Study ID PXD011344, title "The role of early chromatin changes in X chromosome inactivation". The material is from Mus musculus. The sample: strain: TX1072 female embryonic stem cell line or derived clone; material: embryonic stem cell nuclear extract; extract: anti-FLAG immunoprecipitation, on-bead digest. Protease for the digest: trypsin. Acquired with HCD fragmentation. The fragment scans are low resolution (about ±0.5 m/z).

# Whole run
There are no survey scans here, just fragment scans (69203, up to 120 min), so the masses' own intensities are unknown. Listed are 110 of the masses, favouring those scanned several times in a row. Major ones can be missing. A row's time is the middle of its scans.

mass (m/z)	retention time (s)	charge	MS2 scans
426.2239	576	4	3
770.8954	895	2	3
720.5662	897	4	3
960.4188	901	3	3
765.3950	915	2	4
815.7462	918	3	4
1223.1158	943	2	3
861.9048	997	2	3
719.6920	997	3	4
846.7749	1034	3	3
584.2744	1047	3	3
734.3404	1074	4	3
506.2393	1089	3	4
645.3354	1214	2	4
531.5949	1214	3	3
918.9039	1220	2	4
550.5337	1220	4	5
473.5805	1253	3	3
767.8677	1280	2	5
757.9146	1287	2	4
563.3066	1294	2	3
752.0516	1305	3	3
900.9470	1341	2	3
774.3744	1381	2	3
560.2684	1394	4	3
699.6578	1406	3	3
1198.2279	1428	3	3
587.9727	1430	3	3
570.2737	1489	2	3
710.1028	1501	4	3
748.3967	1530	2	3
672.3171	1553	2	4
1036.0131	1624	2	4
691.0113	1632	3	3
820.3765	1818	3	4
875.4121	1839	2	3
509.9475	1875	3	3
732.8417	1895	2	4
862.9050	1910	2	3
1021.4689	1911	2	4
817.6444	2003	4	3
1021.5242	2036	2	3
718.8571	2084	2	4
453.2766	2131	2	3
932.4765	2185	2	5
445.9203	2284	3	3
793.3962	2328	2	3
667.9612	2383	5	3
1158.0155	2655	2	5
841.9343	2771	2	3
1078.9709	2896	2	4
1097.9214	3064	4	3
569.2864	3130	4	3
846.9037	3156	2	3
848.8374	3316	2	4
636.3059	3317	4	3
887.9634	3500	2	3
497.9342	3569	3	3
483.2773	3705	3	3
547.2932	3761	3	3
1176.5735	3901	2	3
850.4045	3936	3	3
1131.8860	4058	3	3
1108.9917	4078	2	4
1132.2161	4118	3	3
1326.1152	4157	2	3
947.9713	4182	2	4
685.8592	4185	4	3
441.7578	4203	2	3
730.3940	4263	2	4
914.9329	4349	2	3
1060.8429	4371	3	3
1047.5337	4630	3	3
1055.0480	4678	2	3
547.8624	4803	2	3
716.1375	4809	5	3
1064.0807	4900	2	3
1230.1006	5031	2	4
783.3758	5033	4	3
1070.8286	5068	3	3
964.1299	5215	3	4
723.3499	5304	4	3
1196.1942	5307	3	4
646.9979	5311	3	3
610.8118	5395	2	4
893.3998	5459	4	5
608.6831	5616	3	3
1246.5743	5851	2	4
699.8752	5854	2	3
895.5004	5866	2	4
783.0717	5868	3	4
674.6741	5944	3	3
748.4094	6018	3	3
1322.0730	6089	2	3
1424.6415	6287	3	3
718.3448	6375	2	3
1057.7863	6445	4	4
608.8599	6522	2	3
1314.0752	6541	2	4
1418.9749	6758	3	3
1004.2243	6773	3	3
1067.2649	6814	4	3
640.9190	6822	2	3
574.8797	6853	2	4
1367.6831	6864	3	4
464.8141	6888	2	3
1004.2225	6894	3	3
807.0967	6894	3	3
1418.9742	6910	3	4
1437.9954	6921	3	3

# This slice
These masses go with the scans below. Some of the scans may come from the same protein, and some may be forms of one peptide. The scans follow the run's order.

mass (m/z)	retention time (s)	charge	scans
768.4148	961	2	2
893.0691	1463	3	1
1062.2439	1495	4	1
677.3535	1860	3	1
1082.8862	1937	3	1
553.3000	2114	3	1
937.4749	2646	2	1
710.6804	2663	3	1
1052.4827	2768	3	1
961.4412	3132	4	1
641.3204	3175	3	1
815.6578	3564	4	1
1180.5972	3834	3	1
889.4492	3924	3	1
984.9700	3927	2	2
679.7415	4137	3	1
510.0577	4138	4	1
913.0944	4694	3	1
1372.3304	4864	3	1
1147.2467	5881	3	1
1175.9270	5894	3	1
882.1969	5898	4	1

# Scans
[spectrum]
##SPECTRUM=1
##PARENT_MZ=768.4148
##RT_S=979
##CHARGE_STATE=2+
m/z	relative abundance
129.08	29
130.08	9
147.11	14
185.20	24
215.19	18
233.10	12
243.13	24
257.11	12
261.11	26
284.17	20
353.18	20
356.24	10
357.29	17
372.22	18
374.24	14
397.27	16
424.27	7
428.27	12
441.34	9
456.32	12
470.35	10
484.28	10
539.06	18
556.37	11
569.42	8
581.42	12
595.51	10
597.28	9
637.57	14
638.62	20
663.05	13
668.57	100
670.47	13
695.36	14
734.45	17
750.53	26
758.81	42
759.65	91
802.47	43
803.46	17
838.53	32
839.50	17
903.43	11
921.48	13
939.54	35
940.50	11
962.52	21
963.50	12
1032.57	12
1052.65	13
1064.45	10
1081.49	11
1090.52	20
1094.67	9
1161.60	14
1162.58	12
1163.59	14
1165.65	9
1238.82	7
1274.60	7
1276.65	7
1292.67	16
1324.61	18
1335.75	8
Marked peaks: 147.11 [y1 +K] | 357.29 [y3 +PL] | 428.27 [y4 +A] | 556.37 [y6 +GA] | 670.47 [y7 +N] | 838.53 [y9 +PA] | 484.28 [y10²⁺ +Q[+0.9840]] | 257.11 [b2 +QQ] | 441.34 [b4 +LA] | 569.42 [b5 +Q] | 1276.65 [b13] | 129.08 [y1-H2O] | 243.13 [y2-NH3] | 353.18 [b3-NH3] | 424.27 [b4-NH3] | 962.52 [b9-H2O] | 1090.52 [b11-H2O] | 1161.60 [b12-H2O] | 759.65 [parent-H2O²⁺] | 839.50 [y9 M+1]
Candidate: QQLAQQ[+0.9840]PANGAAPLK (possible, 40%); alternatively QQLAQQPAN[+0.9840]GAAPLK (unlikely, 30%); alternatively QQLAQQPANGAAPLK at M+1 (unlikely, 25%)

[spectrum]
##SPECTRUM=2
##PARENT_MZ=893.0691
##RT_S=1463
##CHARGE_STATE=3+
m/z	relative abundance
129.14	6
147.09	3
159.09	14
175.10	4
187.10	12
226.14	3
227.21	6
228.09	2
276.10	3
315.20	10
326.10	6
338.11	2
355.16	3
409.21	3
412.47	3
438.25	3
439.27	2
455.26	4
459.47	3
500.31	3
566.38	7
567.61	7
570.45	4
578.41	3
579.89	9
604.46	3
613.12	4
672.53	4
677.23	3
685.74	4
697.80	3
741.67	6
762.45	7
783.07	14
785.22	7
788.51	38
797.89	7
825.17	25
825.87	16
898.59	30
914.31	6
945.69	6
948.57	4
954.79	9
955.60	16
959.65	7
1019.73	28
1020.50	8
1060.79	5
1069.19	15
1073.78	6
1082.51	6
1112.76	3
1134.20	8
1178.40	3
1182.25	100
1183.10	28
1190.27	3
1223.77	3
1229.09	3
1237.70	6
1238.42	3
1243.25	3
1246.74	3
Marked peaks: 175.10 [y1 +R] | 762.45 [y7] | 948.57 [y9 +AD] | 797.89 [y17²⁺] | 898.59 [y20²⁺ +SGG] | 954.79 [y21²⁺ +L] | 1019.73 [y22²⁺ +E] | 1069.19 [y23²⁺ +V] | 1182.25 [y25²⁺ +PE] | 788.51 [y25³⁺] | 187.10 [b2 +SV] | 315.20 [b3 +Q] | 825.17 [y26-H2O³⁺] | 159.09 [a2]
Candidate: SVQPEVELSGGSGSGGDEGADESRGASR (confident, 99%)

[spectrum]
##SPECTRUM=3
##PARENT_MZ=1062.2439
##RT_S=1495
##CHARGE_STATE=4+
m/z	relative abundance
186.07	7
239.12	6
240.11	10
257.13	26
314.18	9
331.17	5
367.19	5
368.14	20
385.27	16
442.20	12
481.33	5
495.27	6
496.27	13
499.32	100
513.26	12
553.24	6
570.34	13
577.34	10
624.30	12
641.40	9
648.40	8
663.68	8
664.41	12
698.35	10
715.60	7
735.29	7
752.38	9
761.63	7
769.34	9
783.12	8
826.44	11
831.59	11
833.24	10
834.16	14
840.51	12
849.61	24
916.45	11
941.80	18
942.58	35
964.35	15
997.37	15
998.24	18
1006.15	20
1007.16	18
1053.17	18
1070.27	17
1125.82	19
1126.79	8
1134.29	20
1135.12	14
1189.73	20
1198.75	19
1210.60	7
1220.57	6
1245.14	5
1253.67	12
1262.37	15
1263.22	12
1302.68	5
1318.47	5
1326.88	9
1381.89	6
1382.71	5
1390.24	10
Marked peaks: 577.34 [y6] | 648.40 [y7 +A] | 942.58 [y9 +YM] | 849.61 [y16²⁺] | 941.80 [y18²⁺ +GQ] | 1006.15 [y19²⁺ +Q] | 1070.27 [y20²⁺ +Q] | 1134.29 [y21²⁺ +Q] | 1262.37 [y23²⁺ +QQ] | 1390.24 [y25²⁺ +QQ] | 186.07 [b2 +GQ] | 314.18 [b3 +Q] | 442.20 [b4 +Q] | 570.34 [b5 +Q] | 698.35 [b6 +Q] | 826.44 [b7 +Q] | 257.13 [y2-H2O]
Candidate: GQQQQQQQQQQQQQQQQQQGQGPLSHTYYMAGGTSQK at M+1 (likely, 75%)

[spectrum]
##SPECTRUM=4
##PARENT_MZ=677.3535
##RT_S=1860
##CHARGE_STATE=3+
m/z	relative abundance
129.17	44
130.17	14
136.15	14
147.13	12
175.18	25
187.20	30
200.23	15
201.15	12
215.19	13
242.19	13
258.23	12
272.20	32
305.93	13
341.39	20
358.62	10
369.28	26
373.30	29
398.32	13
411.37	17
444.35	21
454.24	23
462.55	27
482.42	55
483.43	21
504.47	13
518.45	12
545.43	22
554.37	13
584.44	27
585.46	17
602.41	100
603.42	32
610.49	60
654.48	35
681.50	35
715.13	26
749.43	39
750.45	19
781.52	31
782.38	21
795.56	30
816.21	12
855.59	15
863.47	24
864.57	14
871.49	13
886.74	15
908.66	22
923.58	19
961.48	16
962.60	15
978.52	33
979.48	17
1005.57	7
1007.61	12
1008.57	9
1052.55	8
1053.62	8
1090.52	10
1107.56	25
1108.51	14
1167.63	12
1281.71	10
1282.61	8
Marked peaks: 175.18 [y1 +R] | 272.20 [y2 +P] | 373.30 [y3 +T] | 187.20 [y3²⁺] | 444.35 [y4 +A] | 545.43 [y5 +T] | 602.41 [y6 +G] | 749.43 [y7 +F] | 863.47 [y8 +N] | 978.52 [y9 +D] | 1107.56 [y10 +E] | 554.37 [y10²⁺] | 369.28 [b3 +RVL] | 482.42 [b4 +I] | 610.49 [b5 +Q] | 305.93 [b5²⁺] | 681.50 [b6 +A] | 795.56 [b7 +N] | 398.32 [b7²⁺] | 923.58 [b8 +Q] | 462.55 [b8²⁺] | 1052.55 [b9 +E] | 1167.63 [b10 +D] | 1281.71 [b11 +N] | 715.13 [b12²⁺ +F] | 961.48 [y9-NH3] | 1090.52 [y10-NH3] | 129.17 [a1] | 341.39 [b6²⁺ or a3] | 584.44 [b10²⁺ or y6-H2O] | 483.43 [b4 M+1] | 603.42 [y6 M+1] | 750.45 [y7 M+1] | 864.57 [y8 M+1] | 979.48 [y9 M+1] | 1108.51 [y10 M+1] | 1282.61 [b11 M+1]
Candidate: RVLIQANQEDNFGTATPR (confident, 99%)

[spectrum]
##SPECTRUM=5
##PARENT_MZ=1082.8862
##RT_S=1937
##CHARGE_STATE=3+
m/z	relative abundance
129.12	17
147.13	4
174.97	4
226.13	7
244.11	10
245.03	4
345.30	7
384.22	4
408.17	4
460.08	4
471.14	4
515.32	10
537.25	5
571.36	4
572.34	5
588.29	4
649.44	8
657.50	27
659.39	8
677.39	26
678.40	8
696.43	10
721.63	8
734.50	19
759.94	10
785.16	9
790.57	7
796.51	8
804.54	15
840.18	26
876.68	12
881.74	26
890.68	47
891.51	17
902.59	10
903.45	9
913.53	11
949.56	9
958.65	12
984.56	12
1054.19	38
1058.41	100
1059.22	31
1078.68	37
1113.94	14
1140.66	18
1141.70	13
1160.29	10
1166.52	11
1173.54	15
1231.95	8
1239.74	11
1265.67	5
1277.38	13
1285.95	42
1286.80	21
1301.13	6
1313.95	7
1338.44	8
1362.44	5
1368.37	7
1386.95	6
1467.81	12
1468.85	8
Marked peaks: 147.13 [y1 +K] | 244.11 [y2 +P] | 572.34 [y5 +QVT] | 408.17 [y7²⁺ +KD] | 1140.66 [y10 +PDL] | 1467.81 [y13 +PTE] | 734.50 [y13²⁺] | 785.16 [y14²⁺ +T] | 1173.54 [y23²⁺] | 1285.95 [y25²⁺ +PQ] | 677.39 [b6] | 902.59 [b8 +PQ] | 804.54 [b16²⁺] | 840.18 [b17²⁺ +A] | 890.68 [b18²⁺ +T] | 1054.19 [b21²⁺ +PTE] | 1160.29 [b23²⁺ +PD] | 1338.44 [b26²⁺ +LKD] | 129.12 [y1-H2O] | 226.13 [y2-H2O] | 659.39 [b6-H2O] | 759.94 [b15-H2O²⁺] | 881.74 [b18-H2O²⁺] | 649.44 [a6] | 678.40 [b6 M+1] | 1141.70 [y10 M+1] | 1468.85 [y13 M+1]
Candidate: KFSNSIPQPHAGNSAAATPTEPDLKDQVTPK (probable, 90%)

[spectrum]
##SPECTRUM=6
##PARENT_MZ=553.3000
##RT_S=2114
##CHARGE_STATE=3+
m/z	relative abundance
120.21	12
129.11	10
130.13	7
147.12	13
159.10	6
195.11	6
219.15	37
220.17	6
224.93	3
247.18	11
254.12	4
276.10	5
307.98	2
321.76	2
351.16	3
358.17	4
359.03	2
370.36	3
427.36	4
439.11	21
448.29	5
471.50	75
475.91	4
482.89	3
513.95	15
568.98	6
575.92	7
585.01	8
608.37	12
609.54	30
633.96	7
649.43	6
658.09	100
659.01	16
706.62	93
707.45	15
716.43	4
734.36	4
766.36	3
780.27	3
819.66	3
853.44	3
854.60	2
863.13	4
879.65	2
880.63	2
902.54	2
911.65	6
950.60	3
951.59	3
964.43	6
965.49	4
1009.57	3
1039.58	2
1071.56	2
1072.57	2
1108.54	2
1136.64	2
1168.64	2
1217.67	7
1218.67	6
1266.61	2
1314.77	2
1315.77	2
Marked peaks: 147.12 [y1 +K] | 276.10 [y2 +E] | 964.43 [y8] | 482.89 [y8²⁺] | 1217.67 [y10 +PR] | 609.54 [y10²⁺] | 1314.77 [y11 +P] | 658.09 [y11²⁺] | 439.11 [y11³⁺] | 706.62 [y12²⁺ +P] | 471.50 [y12³⁺] | 780.27 [y13²⁺ +F] | 247.18 [b2 +VF] | 129.11 [y1-H2O] | 219.15 [a2] | 120.21 [immonium F] | 159.10 [immonium W] | 965.49 [y8 M+1] | 1218.67 [y10 M+1] | 1315.77 [y11 M+1]
Candidate: VFPPPRPPPPNWEK (confident, 99%)

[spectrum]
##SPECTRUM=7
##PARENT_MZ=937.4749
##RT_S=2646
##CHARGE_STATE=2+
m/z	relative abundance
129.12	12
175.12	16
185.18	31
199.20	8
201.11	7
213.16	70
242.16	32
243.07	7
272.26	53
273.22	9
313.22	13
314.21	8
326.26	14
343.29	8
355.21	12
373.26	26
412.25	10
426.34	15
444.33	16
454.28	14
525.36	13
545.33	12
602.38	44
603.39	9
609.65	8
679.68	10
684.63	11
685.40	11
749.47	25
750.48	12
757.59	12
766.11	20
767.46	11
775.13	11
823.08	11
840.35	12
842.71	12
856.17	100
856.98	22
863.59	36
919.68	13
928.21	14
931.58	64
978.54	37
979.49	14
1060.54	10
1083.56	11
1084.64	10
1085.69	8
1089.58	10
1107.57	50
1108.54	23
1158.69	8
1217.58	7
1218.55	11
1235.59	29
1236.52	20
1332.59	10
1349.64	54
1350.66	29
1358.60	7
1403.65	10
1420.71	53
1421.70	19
Compared with scan 4, the neutral mass is about 156.10 Da lighter. Recurring here: scan 4's y2, y3, y4, y5, y6, y8, y9 and y10. Moved by the same mass: that scan's b3 to 213.16 (b2 here), b4 to 326.26 (b3 here), b5 to 454.28 (b4 here), b6 to 525.36 (b5 here), b8 to 767.46 (b7 here).
Marked peaks: 175.12 [y1 +R] | 272.26 [y2 +P] | 373.26 [y3 +T] | 444.33 [y4 +A] | 545.33 [y5 +T] | 602.38 [y6 +G] | 863.59 [y8 +NF] | 978.54 [y9 +D] | 1107.57 [y10 +E] | 1235.59 [y11 +Q] | 1349.64 [y12 +N] | 1420.71 [y13 +A] | 775.13 [y14²⁺ +Q] | 213.16 [b2 +VL] | 326.26 [b3 +I] | 454.28 [b4 +Q] | 525.36 [b5 +A] | 767.46 [b7 +NQ] | 355.21 [y3-H2O] | 1089.58 [y10-H2O] | 1217.58 [y11-H2O] | 1218.55 [y11-NH3] | 1332.59 [y12-NH3] | 1403.65 [y13-NH3] | 185.18 [a2] | 426.34 [a4 or y4-H2O] | 749.47 [y7 or b7-H2O] | 603.39 [y6 M+1] | 979.49 [y9 M+1] | 1236.52 [y11 M+1] | 1350.66 [y12 M+1] | 1421.70 [y13 M+1]
Candidate: VLIQANQEDNFGTATPR (confident, 99%)

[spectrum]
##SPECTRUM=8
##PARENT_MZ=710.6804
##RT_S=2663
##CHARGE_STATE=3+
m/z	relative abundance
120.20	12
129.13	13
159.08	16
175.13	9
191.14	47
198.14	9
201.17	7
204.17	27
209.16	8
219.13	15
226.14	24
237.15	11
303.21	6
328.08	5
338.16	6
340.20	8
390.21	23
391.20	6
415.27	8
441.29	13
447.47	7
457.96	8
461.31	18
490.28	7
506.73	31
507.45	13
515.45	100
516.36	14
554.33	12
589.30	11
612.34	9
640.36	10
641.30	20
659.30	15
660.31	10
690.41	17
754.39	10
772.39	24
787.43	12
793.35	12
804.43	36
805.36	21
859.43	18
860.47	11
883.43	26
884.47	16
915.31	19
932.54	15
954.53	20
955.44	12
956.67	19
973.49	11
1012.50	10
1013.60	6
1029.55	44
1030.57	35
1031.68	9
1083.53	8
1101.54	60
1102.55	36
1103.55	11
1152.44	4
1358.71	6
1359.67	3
Marked peaks: 204.17 [y2 +GK] | 390.21 [y3 +W] | 461.31 [y4 +A] | 589.30 [y5 +Q] | 690.41 [y6 +T] | 804.43 [y7 +N] | 932.54 [y8 +Q] | 1029.55 [y9 +P] | 515.45 [y9²⁺] | 1358.71 [y12 +SLE] | 956.67 [y17²⁺] | 219.13 [b2 +AF] | 659.30 [b6] | 772.39 [b7 +I] | 859.43 [b8 +S] | 1101.54 [b10 +LE] | 129.13 [y1-H2O] | 787.43 [y7-NH3] | 1012.50 [y9-NH3] | 201.17 [b2-H2O] | 641.30 [b6-H2O] | 754.39 [b7-H2O] | 954.53 [b9-H2O] | 1083.53 [b10-H2O] | 191.14 [a2] | 120.20 [immonium F] | 159.08 [immonium W] | 391.20 [y3 M+1] | 805.36 [y7 M+1] | 860.47 [b8 M+1] | 955.44 [b9-H2O M+1] | 1013.60 [y9-NH3 M+1] | 1030.57 [y9 M+1] | 1102.55 [b10 M+1] | 1359.67 [y12 M+1]
Candidate: AFSESHISLEPQNTQAWGK (confident, 99%)

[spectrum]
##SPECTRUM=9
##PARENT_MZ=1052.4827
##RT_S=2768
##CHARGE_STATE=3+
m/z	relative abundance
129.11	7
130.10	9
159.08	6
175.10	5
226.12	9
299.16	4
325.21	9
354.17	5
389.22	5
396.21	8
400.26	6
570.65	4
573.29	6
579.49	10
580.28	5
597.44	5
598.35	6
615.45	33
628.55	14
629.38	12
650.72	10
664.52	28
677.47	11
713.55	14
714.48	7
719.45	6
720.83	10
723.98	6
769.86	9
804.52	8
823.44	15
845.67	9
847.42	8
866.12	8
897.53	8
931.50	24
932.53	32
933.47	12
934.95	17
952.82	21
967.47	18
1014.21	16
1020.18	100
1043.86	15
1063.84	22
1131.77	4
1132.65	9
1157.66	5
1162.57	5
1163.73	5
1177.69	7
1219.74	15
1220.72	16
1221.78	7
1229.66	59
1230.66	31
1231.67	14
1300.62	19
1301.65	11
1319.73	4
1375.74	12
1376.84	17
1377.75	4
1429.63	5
Marked peaks: 389.22 [y3 +ELK] | 719.45 [y6 +DSK] | 931.50 [y8 +PD] | 1132.65 [y10 +SN] | 1229.66 [y11 +P] | 615.45 [y11²⁺] | 1300.62 [y12 +A] | 650.72 [y12²⁺] | 1429.63 [y13 +E] | 866.12 [y16²⁺ +LST] | 1063.84 [y20²⁺] | 934.95 [y26³⁺] | 354.17 [b2 +WS[+79.9663]] | 226.12 [b3²⁺ +P] | 713.55 [b12²⁺] | 129.11 [y1-H2O] | 130.10 [y1-NH3] | 932.53 [b8-H3PO4] | 1157.66 [b10-H3PO4] | 579.49 [b10-H3PO4²⁺] | 664.52 [b12-H3PO4²⁺] | 720.83 [b13-H3PO4²⁺] | 628.55 [b10²⁺ or y18-H2O³⁺] | 769.86 [b13²⁺ or y22-H2O³⁺] | 804.52 [b14-H2O²⁺ or b7-H3PO4] | 1020.18 [parent-H3PO4³⁺] | 933.47 [b8-H3PO4 M+1] | 1230.66 [y11 M+1] | 1301.65 [y12 M+1]
Candidate: WS[+79.9663]PEHNAQPQVALSTEAPSNPDDSKELK (probable, 90%)

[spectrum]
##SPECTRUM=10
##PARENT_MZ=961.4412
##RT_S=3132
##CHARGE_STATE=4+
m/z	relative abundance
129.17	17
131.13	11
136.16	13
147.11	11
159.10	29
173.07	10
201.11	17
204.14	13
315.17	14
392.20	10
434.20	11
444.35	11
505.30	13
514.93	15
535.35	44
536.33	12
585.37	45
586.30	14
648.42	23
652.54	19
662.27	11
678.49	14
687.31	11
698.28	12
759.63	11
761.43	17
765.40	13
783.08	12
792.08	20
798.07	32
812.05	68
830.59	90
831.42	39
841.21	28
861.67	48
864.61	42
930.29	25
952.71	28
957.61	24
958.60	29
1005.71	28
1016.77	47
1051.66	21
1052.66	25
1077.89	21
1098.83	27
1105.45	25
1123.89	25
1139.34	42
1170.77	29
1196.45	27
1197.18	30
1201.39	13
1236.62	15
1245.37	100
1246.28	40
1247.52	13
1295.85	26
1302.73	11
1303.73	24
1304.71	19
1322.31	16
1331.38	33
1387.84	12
Marked peaks: 147.11 [y1 +K] | 444.35 [y4 +PSI] | 392.20 [y7²⁺ +TAS[+79.9663]] | 1016.77 [y19²⁺] | 1139.34 [y22²⁺ +SSA] | 1245.37 [y24²⁺ +PD] | 830.59 [y24³⁺] | 1295.85 [y25²⁺ +T] | 1331.38 [y26²⁺ +A] | 1387.84 [y27²⁺ +I] | 159.10 [b2 +SA] | 698.28 [b7] | 535.35 [b10²⁺ +IEE] | 129.17 [y1-H2O] | 1322.31 [y26-H2O²⁺] | 315.17 [b4-H2O] | 131.13 [a2] | 798.07 [y23³⁺ or y24-H3PO4³⁺] | 136.16 [immonium Y]
Candidate: SASSYSDIEEIATPDSSAPSSPKLQHGSTETAS[+79.9663]PSIK (possible, 60%); alternatively SASSYSDIEEIATPDSSAPSS[+79.9663]PKLQHGSTETASPSIK (unlikely, 15%)

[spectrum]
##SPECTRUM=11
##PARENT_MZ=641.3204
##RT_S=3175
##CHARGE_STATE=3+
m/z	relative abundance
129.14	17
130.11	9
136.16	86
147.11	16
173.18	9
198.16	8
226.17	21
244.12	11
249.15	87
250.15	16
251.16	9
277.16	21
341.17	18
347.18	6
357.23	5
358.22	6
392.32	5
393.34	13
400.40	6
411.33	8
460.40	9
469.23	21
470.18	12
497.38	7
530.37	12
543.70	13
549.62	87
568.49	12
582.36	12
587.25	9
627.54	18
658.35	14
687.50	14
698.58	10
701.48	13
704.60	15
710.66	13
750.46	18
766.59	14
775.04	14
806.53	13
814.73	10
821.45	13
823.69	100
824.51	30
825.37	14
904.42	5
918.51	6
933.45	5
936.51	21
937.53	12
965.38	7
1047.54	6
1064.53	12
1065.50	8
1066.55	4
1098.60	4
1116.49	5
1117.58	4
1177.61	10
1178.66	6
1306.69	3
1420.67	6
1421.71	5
Marked peaks: 147.11 [y1 +K] | 393.34 [y3 +FV] | 530.37 [y4 +H] | 658.35 [y5 +Q] | 821.45 [y6 +Y] | 411.33 [y6²⁺] | 936.51 [y7 +D] | 469.23 [y7²⁺] | 1064.53 [y8 +Q] | 1177.61 [y9 +L] | 1420.67 [y11 +DQ] | 710.66 [y11²⁺] | 775.04 [y12²⁺ +Q] | 823.69 [y13²⁺ +P] | 549.62 [y13³⁺] | 587.25 [y14³⁺ +L] | 277.16 [b2 +YL] | 129.14 [y1-H2O] | 918.51 [y7-H2O] | 1047.54 [y8-NH3] | 357.23 [b3-NH3] | 249.15 [a2] | 136.16 [immonium Y] | 937.53 [y7 M+1] | 1065.50 [y8 M+1] | 1178.66 [y9 M+1] | 1421.71 [y11 M+1]
Candidate: YLPQDQLQDYQHFVK (confident, 99%)

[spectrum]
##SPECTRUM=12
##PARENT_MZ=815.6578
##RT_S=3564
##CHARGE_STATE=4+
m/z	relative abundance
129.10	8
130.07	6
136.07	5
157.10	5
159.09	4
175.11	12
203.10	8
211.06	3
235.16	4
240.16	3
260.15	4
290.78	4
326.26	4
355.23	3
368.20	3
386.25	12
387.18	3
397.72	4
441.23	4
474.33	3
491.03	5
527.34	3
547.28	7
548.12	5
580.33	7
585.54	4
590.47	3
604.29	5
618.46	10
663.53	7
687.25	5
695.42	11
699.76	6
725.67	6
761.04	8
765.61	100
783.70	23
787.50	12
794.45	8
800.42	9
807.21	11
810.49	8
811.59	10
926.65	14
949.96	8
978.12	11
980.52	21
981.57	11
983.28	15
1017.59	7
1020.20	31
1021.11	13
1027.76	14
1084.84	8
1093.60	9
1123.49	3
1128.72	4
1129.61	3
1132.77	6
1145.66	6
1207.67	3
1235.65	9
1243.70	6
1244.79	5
Marked peaks: 386.25 [y3 +PNR] | 580.33 [y5 +GH] | 290.78 [y5²⁺] | 695.42 [y6 +D] | 794.45 [y7 +V] | 397.72 [y7²⁺] | 980.52 [y9 +GE] | 1093.60 [y10 +L] | 547.28 [y10²⁺] | 1020.20 [y28³⁺] | 203.10 [b2 +TT] | 978.12 [b18²⁺] | 1027.76 [b19²⁺ +V] | 157.10 [y1-H2O] | 368.20 [y3-H2O] | 1145.66 [a11] | 175.11 [y1 or a2] | 811.59 [parent-H2O⁴⁺] | 387.18 [y3 M+1] | 981.57 [y9 M+1]
Candidate: TTPLDDKLMASVHQSQSDVLLGEVDGHPNR (confident, 99%)

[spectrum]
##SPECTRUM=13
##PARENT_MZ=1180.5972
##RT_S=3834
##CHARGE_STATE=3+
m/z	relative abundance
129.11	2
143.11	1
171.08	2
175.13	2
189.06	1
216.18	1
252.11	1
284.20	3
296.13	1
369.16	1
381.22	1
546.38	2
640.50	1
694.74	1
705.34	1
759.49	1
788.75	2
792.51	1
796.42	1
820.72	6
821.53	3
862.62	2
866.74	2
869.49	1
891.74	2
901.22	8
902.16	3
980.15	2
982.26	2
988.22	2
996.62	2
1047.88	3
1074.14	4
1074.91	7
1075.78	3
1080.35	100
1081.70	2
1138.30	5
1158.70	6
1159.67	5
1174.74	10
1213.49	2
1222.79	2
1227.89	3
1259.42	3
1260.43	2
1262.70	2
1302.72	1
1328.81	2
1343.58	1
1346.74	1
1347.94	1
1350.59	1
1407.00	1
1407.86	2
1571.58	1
Marked peaks: 1259.42 [y11] | 866.74 [y15²⁺] | 1222.79 [y21²⁺] | 901.22 [y23³⁺ +QE] | 1047.88 [y28³⁺] | 1080.35 [y29³⁺ +P] | 129.11 [y1-H2O] | 284.20 [b3-H2O] | 1174.74 [parent-H2O³⁺] | 1260.43 [y11 M+1]
Candidate: TSLPPGPSTQELLQMQVSQEKEQNENVGQTLK at M+1 (probable, 85%)

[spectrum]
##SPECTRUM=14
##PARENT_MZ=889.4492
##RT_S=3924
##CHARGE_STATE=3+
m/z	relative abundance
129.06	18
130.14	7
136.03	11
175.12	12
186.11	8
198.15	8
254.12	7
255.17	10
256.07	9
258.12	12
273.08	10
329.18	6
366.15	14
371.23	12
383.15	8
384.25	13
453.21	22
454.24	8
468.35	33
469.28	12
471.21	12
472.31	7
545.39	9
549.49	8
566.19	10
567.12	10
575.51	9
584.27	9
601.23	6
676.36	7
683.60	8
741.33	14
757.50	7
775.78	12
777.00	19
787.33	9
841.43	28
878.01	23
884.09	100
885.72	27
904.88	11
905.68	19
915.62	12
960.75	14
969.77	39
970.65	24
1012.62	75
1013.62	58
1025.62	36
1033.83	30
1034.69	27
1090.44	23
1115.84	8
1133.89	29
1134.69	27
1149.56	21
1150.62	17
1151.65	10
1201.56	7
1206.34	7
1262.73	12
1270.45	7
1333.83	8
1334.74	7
Marked peaks: 175.12 [y1 +R] | 371.23 [y3 +PV] | 468.35 [y4 +P] | 915.62 [y8] | 1012.62 [y9 +P] | 1149.56 [y10 +H] | 575.51 [y10²⁺] | 1262.73 [y11 +L] | 741.33 [y13²⁺ +FA] | 904.88 [y16²⁺ +QEA] | 969.77 [y17²⁺ +E] | 1033.83 [y18²⁺ +Q] | 1090.44 [y19²⁺ +L] | 1133.89 [y20²⁺ +S] | 186.11 [b2 +QG] | 273.08 [b3 +S] | 601.23 [b6 +QSL] | 549.49 [y5-H2O] | 960.75 [y17-H2O²⁺] | 255.17 [b3-H2O] | 383.15 [b4-H2O] | 384.25 [b4-NH3] | 471.21 [b5-NH3] | 584.27 [b6-NH3] | 841.43 [b8-NH3 or y15²⁺] | 469.28 [y4 M+1] | 1013.62 [y9 M+1] | 1150.62 [y10 M+1]
Candidate: QGSQSLQEQEAFALHPSNFVPPVR (confident, 99%)

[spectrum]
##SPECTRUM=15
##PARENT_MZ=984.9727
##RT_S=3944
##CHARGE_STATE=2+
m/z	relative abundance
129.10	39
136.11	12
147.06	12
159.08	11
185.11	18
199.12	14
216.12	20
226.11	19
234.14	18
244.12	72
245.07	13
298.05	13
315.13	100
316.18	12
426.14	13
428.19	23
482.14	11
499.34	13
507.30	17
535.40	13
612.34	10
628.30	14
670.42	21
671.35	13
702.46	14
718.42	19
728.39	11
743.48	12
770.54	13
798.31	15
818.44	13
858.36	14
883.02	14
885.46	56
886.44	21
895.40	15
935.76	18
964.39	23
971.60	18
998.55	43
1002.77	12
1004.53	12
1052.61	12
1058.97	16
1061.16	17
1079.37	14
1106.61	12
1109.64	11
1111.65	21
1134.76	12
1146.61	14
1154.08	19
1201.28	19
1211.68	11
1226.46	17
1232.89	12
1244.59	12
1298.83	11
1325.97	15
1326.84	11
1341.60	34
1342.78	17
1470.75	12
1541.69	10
Marked peaks: 147.06 [y1 +K] | 234.14 [y2 +S] | 507.30 [y5 +SSV] | 670.42 [y6 +Y] | 798.31 [y7 +Q] | 885.46 [y8 +S] | 998.55 [y9 +L] | 1111.65 [y10 +L] | 1341.60 [y12 +DD] | 1470.75 [y13 +E] | 1541.69 [y14 +A] | 244.12 [b2 +NE] | 315.13 [b3 +A] | 428.19 [b4 +L] | 499.34 [b5 +A] | 628.30 [b6 +E] | 743.48 [b7 +D] | 858.36 [b8 +D] | 129.10 [y1-H2O] | 226.11 [b2-H2O] | 298.05 [b3-NH3] | 216.12 [a2 or y2-H2O] | 136.11 [immonium Y] | 886.44 [y8 M+1] | 1342.78 [y12 M+1]
Candidate: NEALAEDDLLSQYSSVSK (confident, 99%)

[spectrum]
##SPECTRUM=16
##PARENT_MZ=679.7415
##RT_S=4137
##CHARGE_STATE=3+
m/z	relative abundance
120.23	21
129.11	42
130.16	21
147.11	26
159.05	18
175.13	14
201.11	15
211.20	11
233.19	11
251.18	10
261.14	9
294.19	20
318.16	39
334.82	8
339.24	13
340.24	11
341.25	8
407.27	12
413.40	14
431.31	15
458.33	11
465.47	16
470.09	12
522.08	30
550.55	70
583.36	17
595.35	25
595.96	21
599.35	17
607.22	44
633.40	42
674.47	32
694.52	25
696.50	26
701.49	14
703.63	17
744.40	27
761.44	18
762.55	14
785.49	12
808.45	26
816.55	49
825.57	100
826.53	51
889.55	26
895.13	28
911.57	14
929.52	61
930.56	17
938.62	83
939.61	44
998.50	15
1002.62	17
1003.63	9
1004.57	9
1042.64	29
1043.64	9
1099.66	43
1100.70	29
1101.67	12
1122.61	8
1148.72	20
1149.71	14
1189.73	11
Marked peaks: 147.11 [y1 +K] | 294.19 [y2 +F] | 407.27 [y3 +L] | 633.40 [y5 +PE] | 761.44 [y6 +Q] | 889.55 [y7 +K] | 1002.62 [y8 +L] | 1099.66 [y9 +P] | 550.55 [y9²⁺] | 607.22 [y10²⁺ +L] | 341.25 [b3 +AIR] | 583.36 [b5 +EI] | 696.50 [b6 +I] | 825.57 [b7 +E] | 413.40 [b7²⁺] | 938.62 [b8 +L] | 470.09 [b8²⁺] | 1148.72 [b10 +PL] | 129.11 [y1-H2O] | 744.40 [y6-NH3] | 808.45 [b7-NH3] | 120.23 [immonium F] | 826.53 [b7 M+1] | 939.61 [b8 M+1] | 1003.63 [y8 M+1] | 1100.70 [y9 M+1] | 1149.71 [b10 M+1]
Candidate: AIREIIELPLKQPELFK (confident, 99%)

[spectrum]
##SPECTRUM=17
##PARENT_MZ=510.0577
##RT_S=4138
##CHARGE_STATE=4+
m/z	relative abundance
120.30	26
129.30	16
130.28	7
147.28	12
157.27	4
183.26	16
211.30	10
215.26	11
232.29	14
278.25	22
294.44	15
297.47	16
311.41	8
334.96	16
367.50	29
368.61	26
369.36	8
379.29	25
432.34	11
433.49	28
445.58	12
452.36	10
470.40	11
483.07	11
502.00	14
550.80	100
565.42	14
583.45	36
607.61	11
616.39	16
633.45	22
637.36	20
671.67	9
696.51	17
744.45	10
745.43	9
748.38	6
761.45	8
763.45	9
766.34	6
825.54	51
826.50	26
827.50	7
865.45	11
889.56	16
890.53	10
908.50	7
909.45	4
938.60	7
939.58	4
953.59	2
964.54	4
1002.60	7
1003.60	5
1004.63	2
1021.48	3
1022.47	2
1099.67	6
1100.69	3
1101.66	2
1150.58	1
Same neutral mass as scan 16, at another charge and at about the same time. The peaks in common include that scan's b8, y1, y5, y6, y7, y8, y9 and y9²⁺.
Marked peaks: 147.28 [y1 +K] | 633.45 [y5] | 761.45 [y6 +Q] | 889.56 [y7 +K] | 445.58 [y7²⁺] | 1002.60 [y8 +L] | 502.00 [y8²⁺] | 334.96 [y8³⁺] | 1099.67 [y9 +P] | 550.80 [y9²⁺] | 367.50 [y9³⁺] | 671.67 [y11²⁺ +EL] | 470.40 [b4] | 583.45 [b5 +I] | 696.51 [b6 +I] | 825.54 [b7 +E] | 938.60 [b8 +L] | 616.39 [y5-NH3] | 744.45 [y6-NH3] | 452.36 [b4-H2O] | 565.42 [b5-H2O] | 157.27 [a2] | 120.30 [immonium F] | 826.50 [b7 M+1] | 890.53 [y7 M+1] | 939.58 [b8 M+1] | 1003.60 [y8 M+1] | 1100.69 [y9 M+1]
Candidate: AIREIIELPLKQPELFK (confident, 99%)

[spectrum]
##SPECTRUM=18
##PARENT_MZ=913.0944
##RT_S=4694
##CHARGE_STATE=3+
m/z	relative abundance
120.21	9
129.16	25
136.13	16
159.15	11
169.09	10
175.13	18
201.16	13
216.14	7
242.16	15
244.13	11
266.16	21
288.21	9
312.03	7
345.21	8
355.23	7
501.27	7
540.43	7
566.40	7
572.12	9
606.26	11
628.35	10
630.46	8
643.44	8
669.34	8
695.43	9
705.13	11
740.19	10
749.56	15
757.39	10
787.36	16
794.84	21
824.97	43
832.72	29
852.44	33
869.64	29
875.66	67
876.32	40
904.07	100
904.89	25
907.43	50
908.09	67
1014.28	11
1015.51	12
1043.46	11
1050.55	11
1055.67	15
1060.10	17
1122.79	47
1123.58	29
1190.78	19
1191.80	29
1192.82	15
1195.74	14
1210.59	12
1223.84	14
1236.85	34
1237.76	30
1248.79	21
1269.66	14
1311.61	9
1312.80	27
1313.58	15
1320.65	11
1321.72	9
Marked peaks: no ion series assigned
Candidate: unidentified

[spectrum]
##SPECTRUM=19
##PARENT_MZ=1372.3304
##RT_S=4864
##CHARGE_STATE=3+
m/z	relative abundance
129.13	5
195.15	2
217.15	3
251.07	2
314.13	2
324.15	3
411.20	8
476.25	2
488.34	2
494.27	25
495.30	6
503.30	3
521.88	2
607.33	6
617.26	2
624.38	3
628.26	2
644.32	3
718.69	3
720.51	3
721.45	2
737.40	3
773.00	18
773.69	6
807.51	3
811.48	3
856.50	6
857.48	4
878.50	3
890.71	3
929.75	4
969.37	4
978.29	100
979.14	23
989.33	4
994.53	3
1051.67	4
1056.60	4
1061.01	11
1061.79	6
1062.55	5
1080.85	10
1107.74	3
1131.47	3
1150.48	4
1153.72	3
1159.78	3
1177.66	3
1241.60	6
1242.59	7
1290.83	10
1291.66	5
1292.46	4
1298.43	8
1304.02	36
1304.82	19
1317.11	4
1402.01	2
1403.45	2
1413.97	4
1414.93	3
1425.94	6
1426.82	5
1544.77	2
Marked peaks: 494.27 [y4] | 607.33 [y5 +L] | 720.51 [y6 +L] | 807.51 [y7 +S] | 878.50 [y8 +A] | 1150.48 [y11 +ASN] | 1544.77 [y15] | 978.29 [y19²⁺] | 811.48 [b8] | 1080.85 [b20²⁺] | 1177.66 [b22²⁺ +PP] | 129.13 [y1-H2O] | 476.25 [y4-H2O] | 495.30 [y4 M+1]
Candidate: SKGPLSQLCDTNEAVEETQEPPESPPLSASNASLLPSYK at M+1 (possible, 50%); alternatively SKGPLSQLCDTNEAVEETQ[+0.9840]EPPESPPLSASNASLLPSYK (unlikely, 15%); alternatively SKGPLSQLCDTN[+0.9840]EAVEETQEPPESPPLSASNASLLPSYK (unlikely, 10%); alternatively SKGPLSQ[+0.9840]LCDTNEAVEETQEPPESPPLSASNASLLPSYK (unlikely, 5%)

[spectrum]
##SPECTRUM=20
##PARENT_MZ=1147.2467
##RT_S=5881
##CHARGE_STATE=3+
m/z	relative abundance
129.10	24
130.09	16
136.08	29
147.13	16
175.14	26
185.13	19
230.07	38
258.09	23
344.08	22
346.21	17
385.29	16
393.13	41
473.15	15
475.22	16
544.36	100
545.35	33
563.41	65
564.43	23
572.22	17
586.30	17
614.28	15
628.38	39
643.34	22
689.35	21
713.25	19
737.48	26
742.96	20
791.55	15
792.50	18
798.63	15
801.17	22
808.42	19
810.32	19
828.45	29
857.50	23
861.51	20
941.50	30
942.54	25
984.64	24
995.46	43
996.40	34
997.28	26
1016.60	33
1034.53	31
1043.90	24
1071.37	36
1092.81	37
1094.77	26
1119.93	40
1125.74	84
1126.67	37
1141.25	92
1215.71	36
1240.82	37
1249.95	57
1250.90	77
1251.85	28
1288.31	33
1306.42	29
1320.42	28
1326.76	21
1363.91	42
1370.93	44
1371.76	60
Marked peaks: 147.13 [y1 +K] | 346.21 [y3 +AQ] | 544.36 [y5 +PT] | 1125.74 [y10] | 563.41 [y10²⁺] | 1034.53 [y19²⁺] | 1249.95 [y23²⁺] | 1306.42 [y24²⁺ +I] | 1071.37 [y29³⁺] | 344.08 [b3 +IDD] | 586.30 [b5 +LE] | 828.45 [b7 +KN] | 941.50 [b8 +I] | 1371.76 [b12] | 801.17 [b14²⁺ +TQ] | 1043.90 [b19²⁺] | 129.10 [y1-H2O] | 1240.82 [y11 or b11] | 1141.25 [parent-H2O³⁺] | 545.35 [y5 M+1] | 1126.67 [y10 M+1]
Candidate: IDDLEKNIADLMTQAGVEELDPENKIPTAQK at M+1 (possible, 55%); alternatively IDDLEKNIADLMTQ[+0.9840]AGVEELDPENKIPTAQK (unlikely, 15%); alternatively IDDLEKNIADLMTQAGVEELDPEN[+0.9840]KIPTAQK (unlikely, 10%)

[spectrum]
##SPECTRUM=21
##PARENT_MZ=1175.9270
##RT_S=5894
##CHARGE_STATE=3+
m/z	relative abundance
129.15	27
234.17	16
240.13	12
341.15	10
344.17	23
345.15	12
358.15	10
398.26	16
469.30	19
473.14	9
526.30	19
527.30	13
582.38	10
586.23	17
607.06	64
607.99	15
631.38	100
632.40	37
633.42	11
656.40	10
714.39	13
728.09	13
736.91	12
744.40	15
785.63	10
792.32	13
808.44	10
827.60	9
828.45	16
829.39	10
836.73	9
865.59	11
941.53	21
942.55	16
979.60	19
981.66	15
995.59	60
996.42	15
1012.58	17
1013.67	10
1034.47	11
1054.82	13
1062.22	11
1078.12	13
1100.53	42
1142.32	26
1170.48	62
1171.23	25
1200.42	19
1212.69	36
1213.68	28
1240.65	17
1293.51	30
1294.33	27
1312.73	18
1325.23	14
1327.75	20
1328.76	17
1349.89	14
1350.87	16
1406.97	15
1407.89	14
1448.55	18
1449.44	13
Marked peaks: 234.17 [y2 +KS] | 631.38 [y6] | 744.40 [y7 +I] | 1212.69 [y11] | 607.06 [y11²⁺] | 1327.75 [y12 +D] | 785.63 [y14²⁺ +EL] | 1078.12 [y20²⁺] | 1200.42 [y22²⁺ +LM] | 1293.51 [y24²⁺ +AD] | 1349.89 [y25²⁺ +I] | 1406.97 [y26²⁺ +N] | 344.17 [b3 +IDD] | 586.23 [b5 +LE] | 714.39 [b6 +K] | 828.45 [b7 +N] | 941.53 [b8 +I] | 1012.58 [b9 +A] | 1240.65 [b11 +DL] | 736.91 [b13²⁺ +MT] | 836.73 [b15²⁺ +QA] | 1448.55 [b26²⁺] | 995.59 [b9-NH3] | 632.40 [y6 M+1] | 829.39 [b7 M+1] | 942.55 [b8 M+1] | 996.42 [b9-NH3 M+1] | 1013.67 [b9 M+1] | 1213.68 [y11 M+1] | 1328.76 [y12 M+1]
Candidate: IDDLEKNIADLMTQAGVEELDPENKIPTAQKS (confident, 99%)

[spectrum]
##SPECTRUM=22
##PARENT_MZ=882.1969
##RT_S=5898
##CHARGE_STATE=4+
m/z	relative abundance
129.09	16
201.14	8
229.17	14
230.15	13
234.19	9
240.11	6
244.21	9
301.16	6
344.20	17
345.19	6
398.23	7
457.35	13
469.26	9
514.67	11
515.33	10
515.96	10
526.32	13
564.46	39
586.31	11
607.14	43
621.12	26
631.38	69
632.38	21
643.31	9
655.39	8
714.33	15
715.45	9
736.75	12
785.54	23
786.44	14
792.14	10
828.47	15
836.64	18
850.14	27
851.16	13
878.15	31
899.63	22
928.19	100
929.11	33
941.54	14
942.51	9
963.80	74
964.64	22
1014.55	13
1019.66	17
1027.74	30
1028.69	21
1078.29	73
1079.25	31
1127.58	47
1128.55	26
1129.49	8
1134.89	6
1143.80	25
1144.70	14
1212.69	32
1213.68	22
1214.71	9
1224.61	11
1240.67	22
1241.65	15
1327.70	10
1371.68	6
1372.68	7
The same neutral mass as scan 21, in a different charge state and at about the same time. Shared peaks include scan 21's b13²⁺, b15²⁺, y2, y6, y11, y11²⁺, y14²⁺ and y20²⁺.
Marked peaks: 234.19 [y2 +KS] | 631.38 [y6] | 1212.69 [y11] | 607.14 [y11²⁺] | 785.54 [y14²⁺ +ELD] | 850.14 [y15²⁺ +E] | 899.63 [y16²⁺ +V] | 928.19 [y17²⁺ +G] | 963.80 [y18²⁺ +A] | 1027.74 [y19²⁺ +Q] | 1078.29 [y20²⁺ +T] | 1143.80 [y21²⁺ +M] | 229.17 [b2 +ID] | 344.20 [b3 +D] | 457.35 [b4 +L] | 586.31 [b5 +E] | 714.33 [b6 +K] | 828.47 [b7 +N] | 941.54 [b8 +I] | 1127.58 [b10 +AD] | 564.46 [b10²⁺] | 1240.67 [b11 +L] | 621.12 [b11²⁺] | 1371.68 [b12 +M] | 736.75 [b13²⁺ +T] | 836.64 [b15²⁺ +QA] | 655.39 [y12-H2O²⁺] | 201.14 [a2] | 1327.70 [y12 or b24²⁺] | 878.15 [parent-H2O⁴⁺] | 632.38 [y6 M+1] | 942.51 [b8 M+1] | 1128.55 [b10 M+1] | 1213.68 [y11 M+1] | 1241.65 [b11 M+1]
Candidate: IDDLEKNIADLMTQAGVEELDPENKIPTAQKS (confident, 99%)

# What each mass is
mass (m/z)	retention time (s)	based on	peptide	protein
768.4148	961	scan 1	QQLAQQ[+0.9840]PANGAAPLK (modification uncertain)	Nop2
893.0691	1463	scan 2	SVQPEVELSGGSGSGGDEGADESRGASR	Nav1
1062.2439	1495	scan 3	GQQQQQQQQQQQQQQQQQQGQGPLSHTYYMAGGTSQK at M+1 (uncertain)	Amotl1, if the peptide is right
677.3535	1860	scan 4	RVLIQANQEDNFGTATPR	Nup107
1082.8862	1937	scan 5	KFSNSIPQPHAGNSAAATPTEPDLKDQVTPK	Nop2
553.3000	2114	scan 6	VFPPPRPPPPNWEK	Shroom4
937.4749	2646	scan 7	VLIQANQEDNFGTATPR	Nup107
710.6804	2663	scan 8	AFSESHISLEPQNTQAWGK	Shroom4
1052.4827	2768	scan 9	WS[+79.9663]PEHNAQPQVALSTEAPSNPDDSKELK	Shroom4
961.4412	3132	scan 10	SASSYSDIEEIATPDSSAPSSPKLQHGSTETAS[+79.9663]PSIK (uncertain)	Nav1, if the peptide is right
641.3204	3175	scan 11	YLPQDQLQDYQHFVK	Shroom4
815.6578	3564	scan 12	TTPLDDKLMASVHQSQSDVLLGEVDGHPNR	Shroom4
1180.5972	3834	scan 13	TSLPPGPSTQELLQMQVSQEKEQNENVGQTLK at M+1	Haus5
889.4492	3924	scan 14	QGSQSLQEQEAFALHPSNFVPPVR	Shroom4
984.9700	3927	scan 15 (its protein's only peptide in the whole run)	NEALAEDDLLSQYSSVSK	Exo1 (rests on one peptide)
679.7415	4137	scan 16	AIREIIELPLKQPELFK	Afg2a
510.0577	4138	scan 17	AIREIIELPLKQPELFK	Afg2a
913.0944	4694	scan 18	not assigned	-
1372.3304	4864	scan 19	SKGPLSQLCDTNEAVEETQEPPESPPLSASNASLLPSYK at M+1 (modification uncertain)	Shroom4
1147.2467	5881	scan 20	IDDLEKNIADLMTQAGVEELDPENKIPTAQK at M+1 (uncertain)	Hsbp1, if the peptide is right
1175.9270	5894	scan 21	IDDLEKNIADLMTQAGVEELDPENKIPTAQKS	Hsbp1
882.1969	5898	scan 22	IDDLEKNIADLMTQAGVEELDPENKIPTAQKS	Hsbp1

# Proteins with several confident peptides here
- Scans 1 and 5: 2 peptides of 28S rRNA (cytosine-C(5))-methyltransferase (Nop2, Q922K7). These scans cover residues 571-601 and 739-753 of its 793 residues.
- Scans 4 and 7: 2 peptides of Nuclear pore complex protein Nup107 (Nup107, Q8BH74). These scans cover residues 31-48 of its 926 residues.
- Scans 6, 8, 9, 11, 12, 14 and 19: 7 peptides of Protein Shroom4 (Shroom4, Q1W617). These scans cover residues 478-507, 599-637, 721-748, 1048-1066, 1089-1102, 1179-1202 and 1424-1438 of its 1475 residues.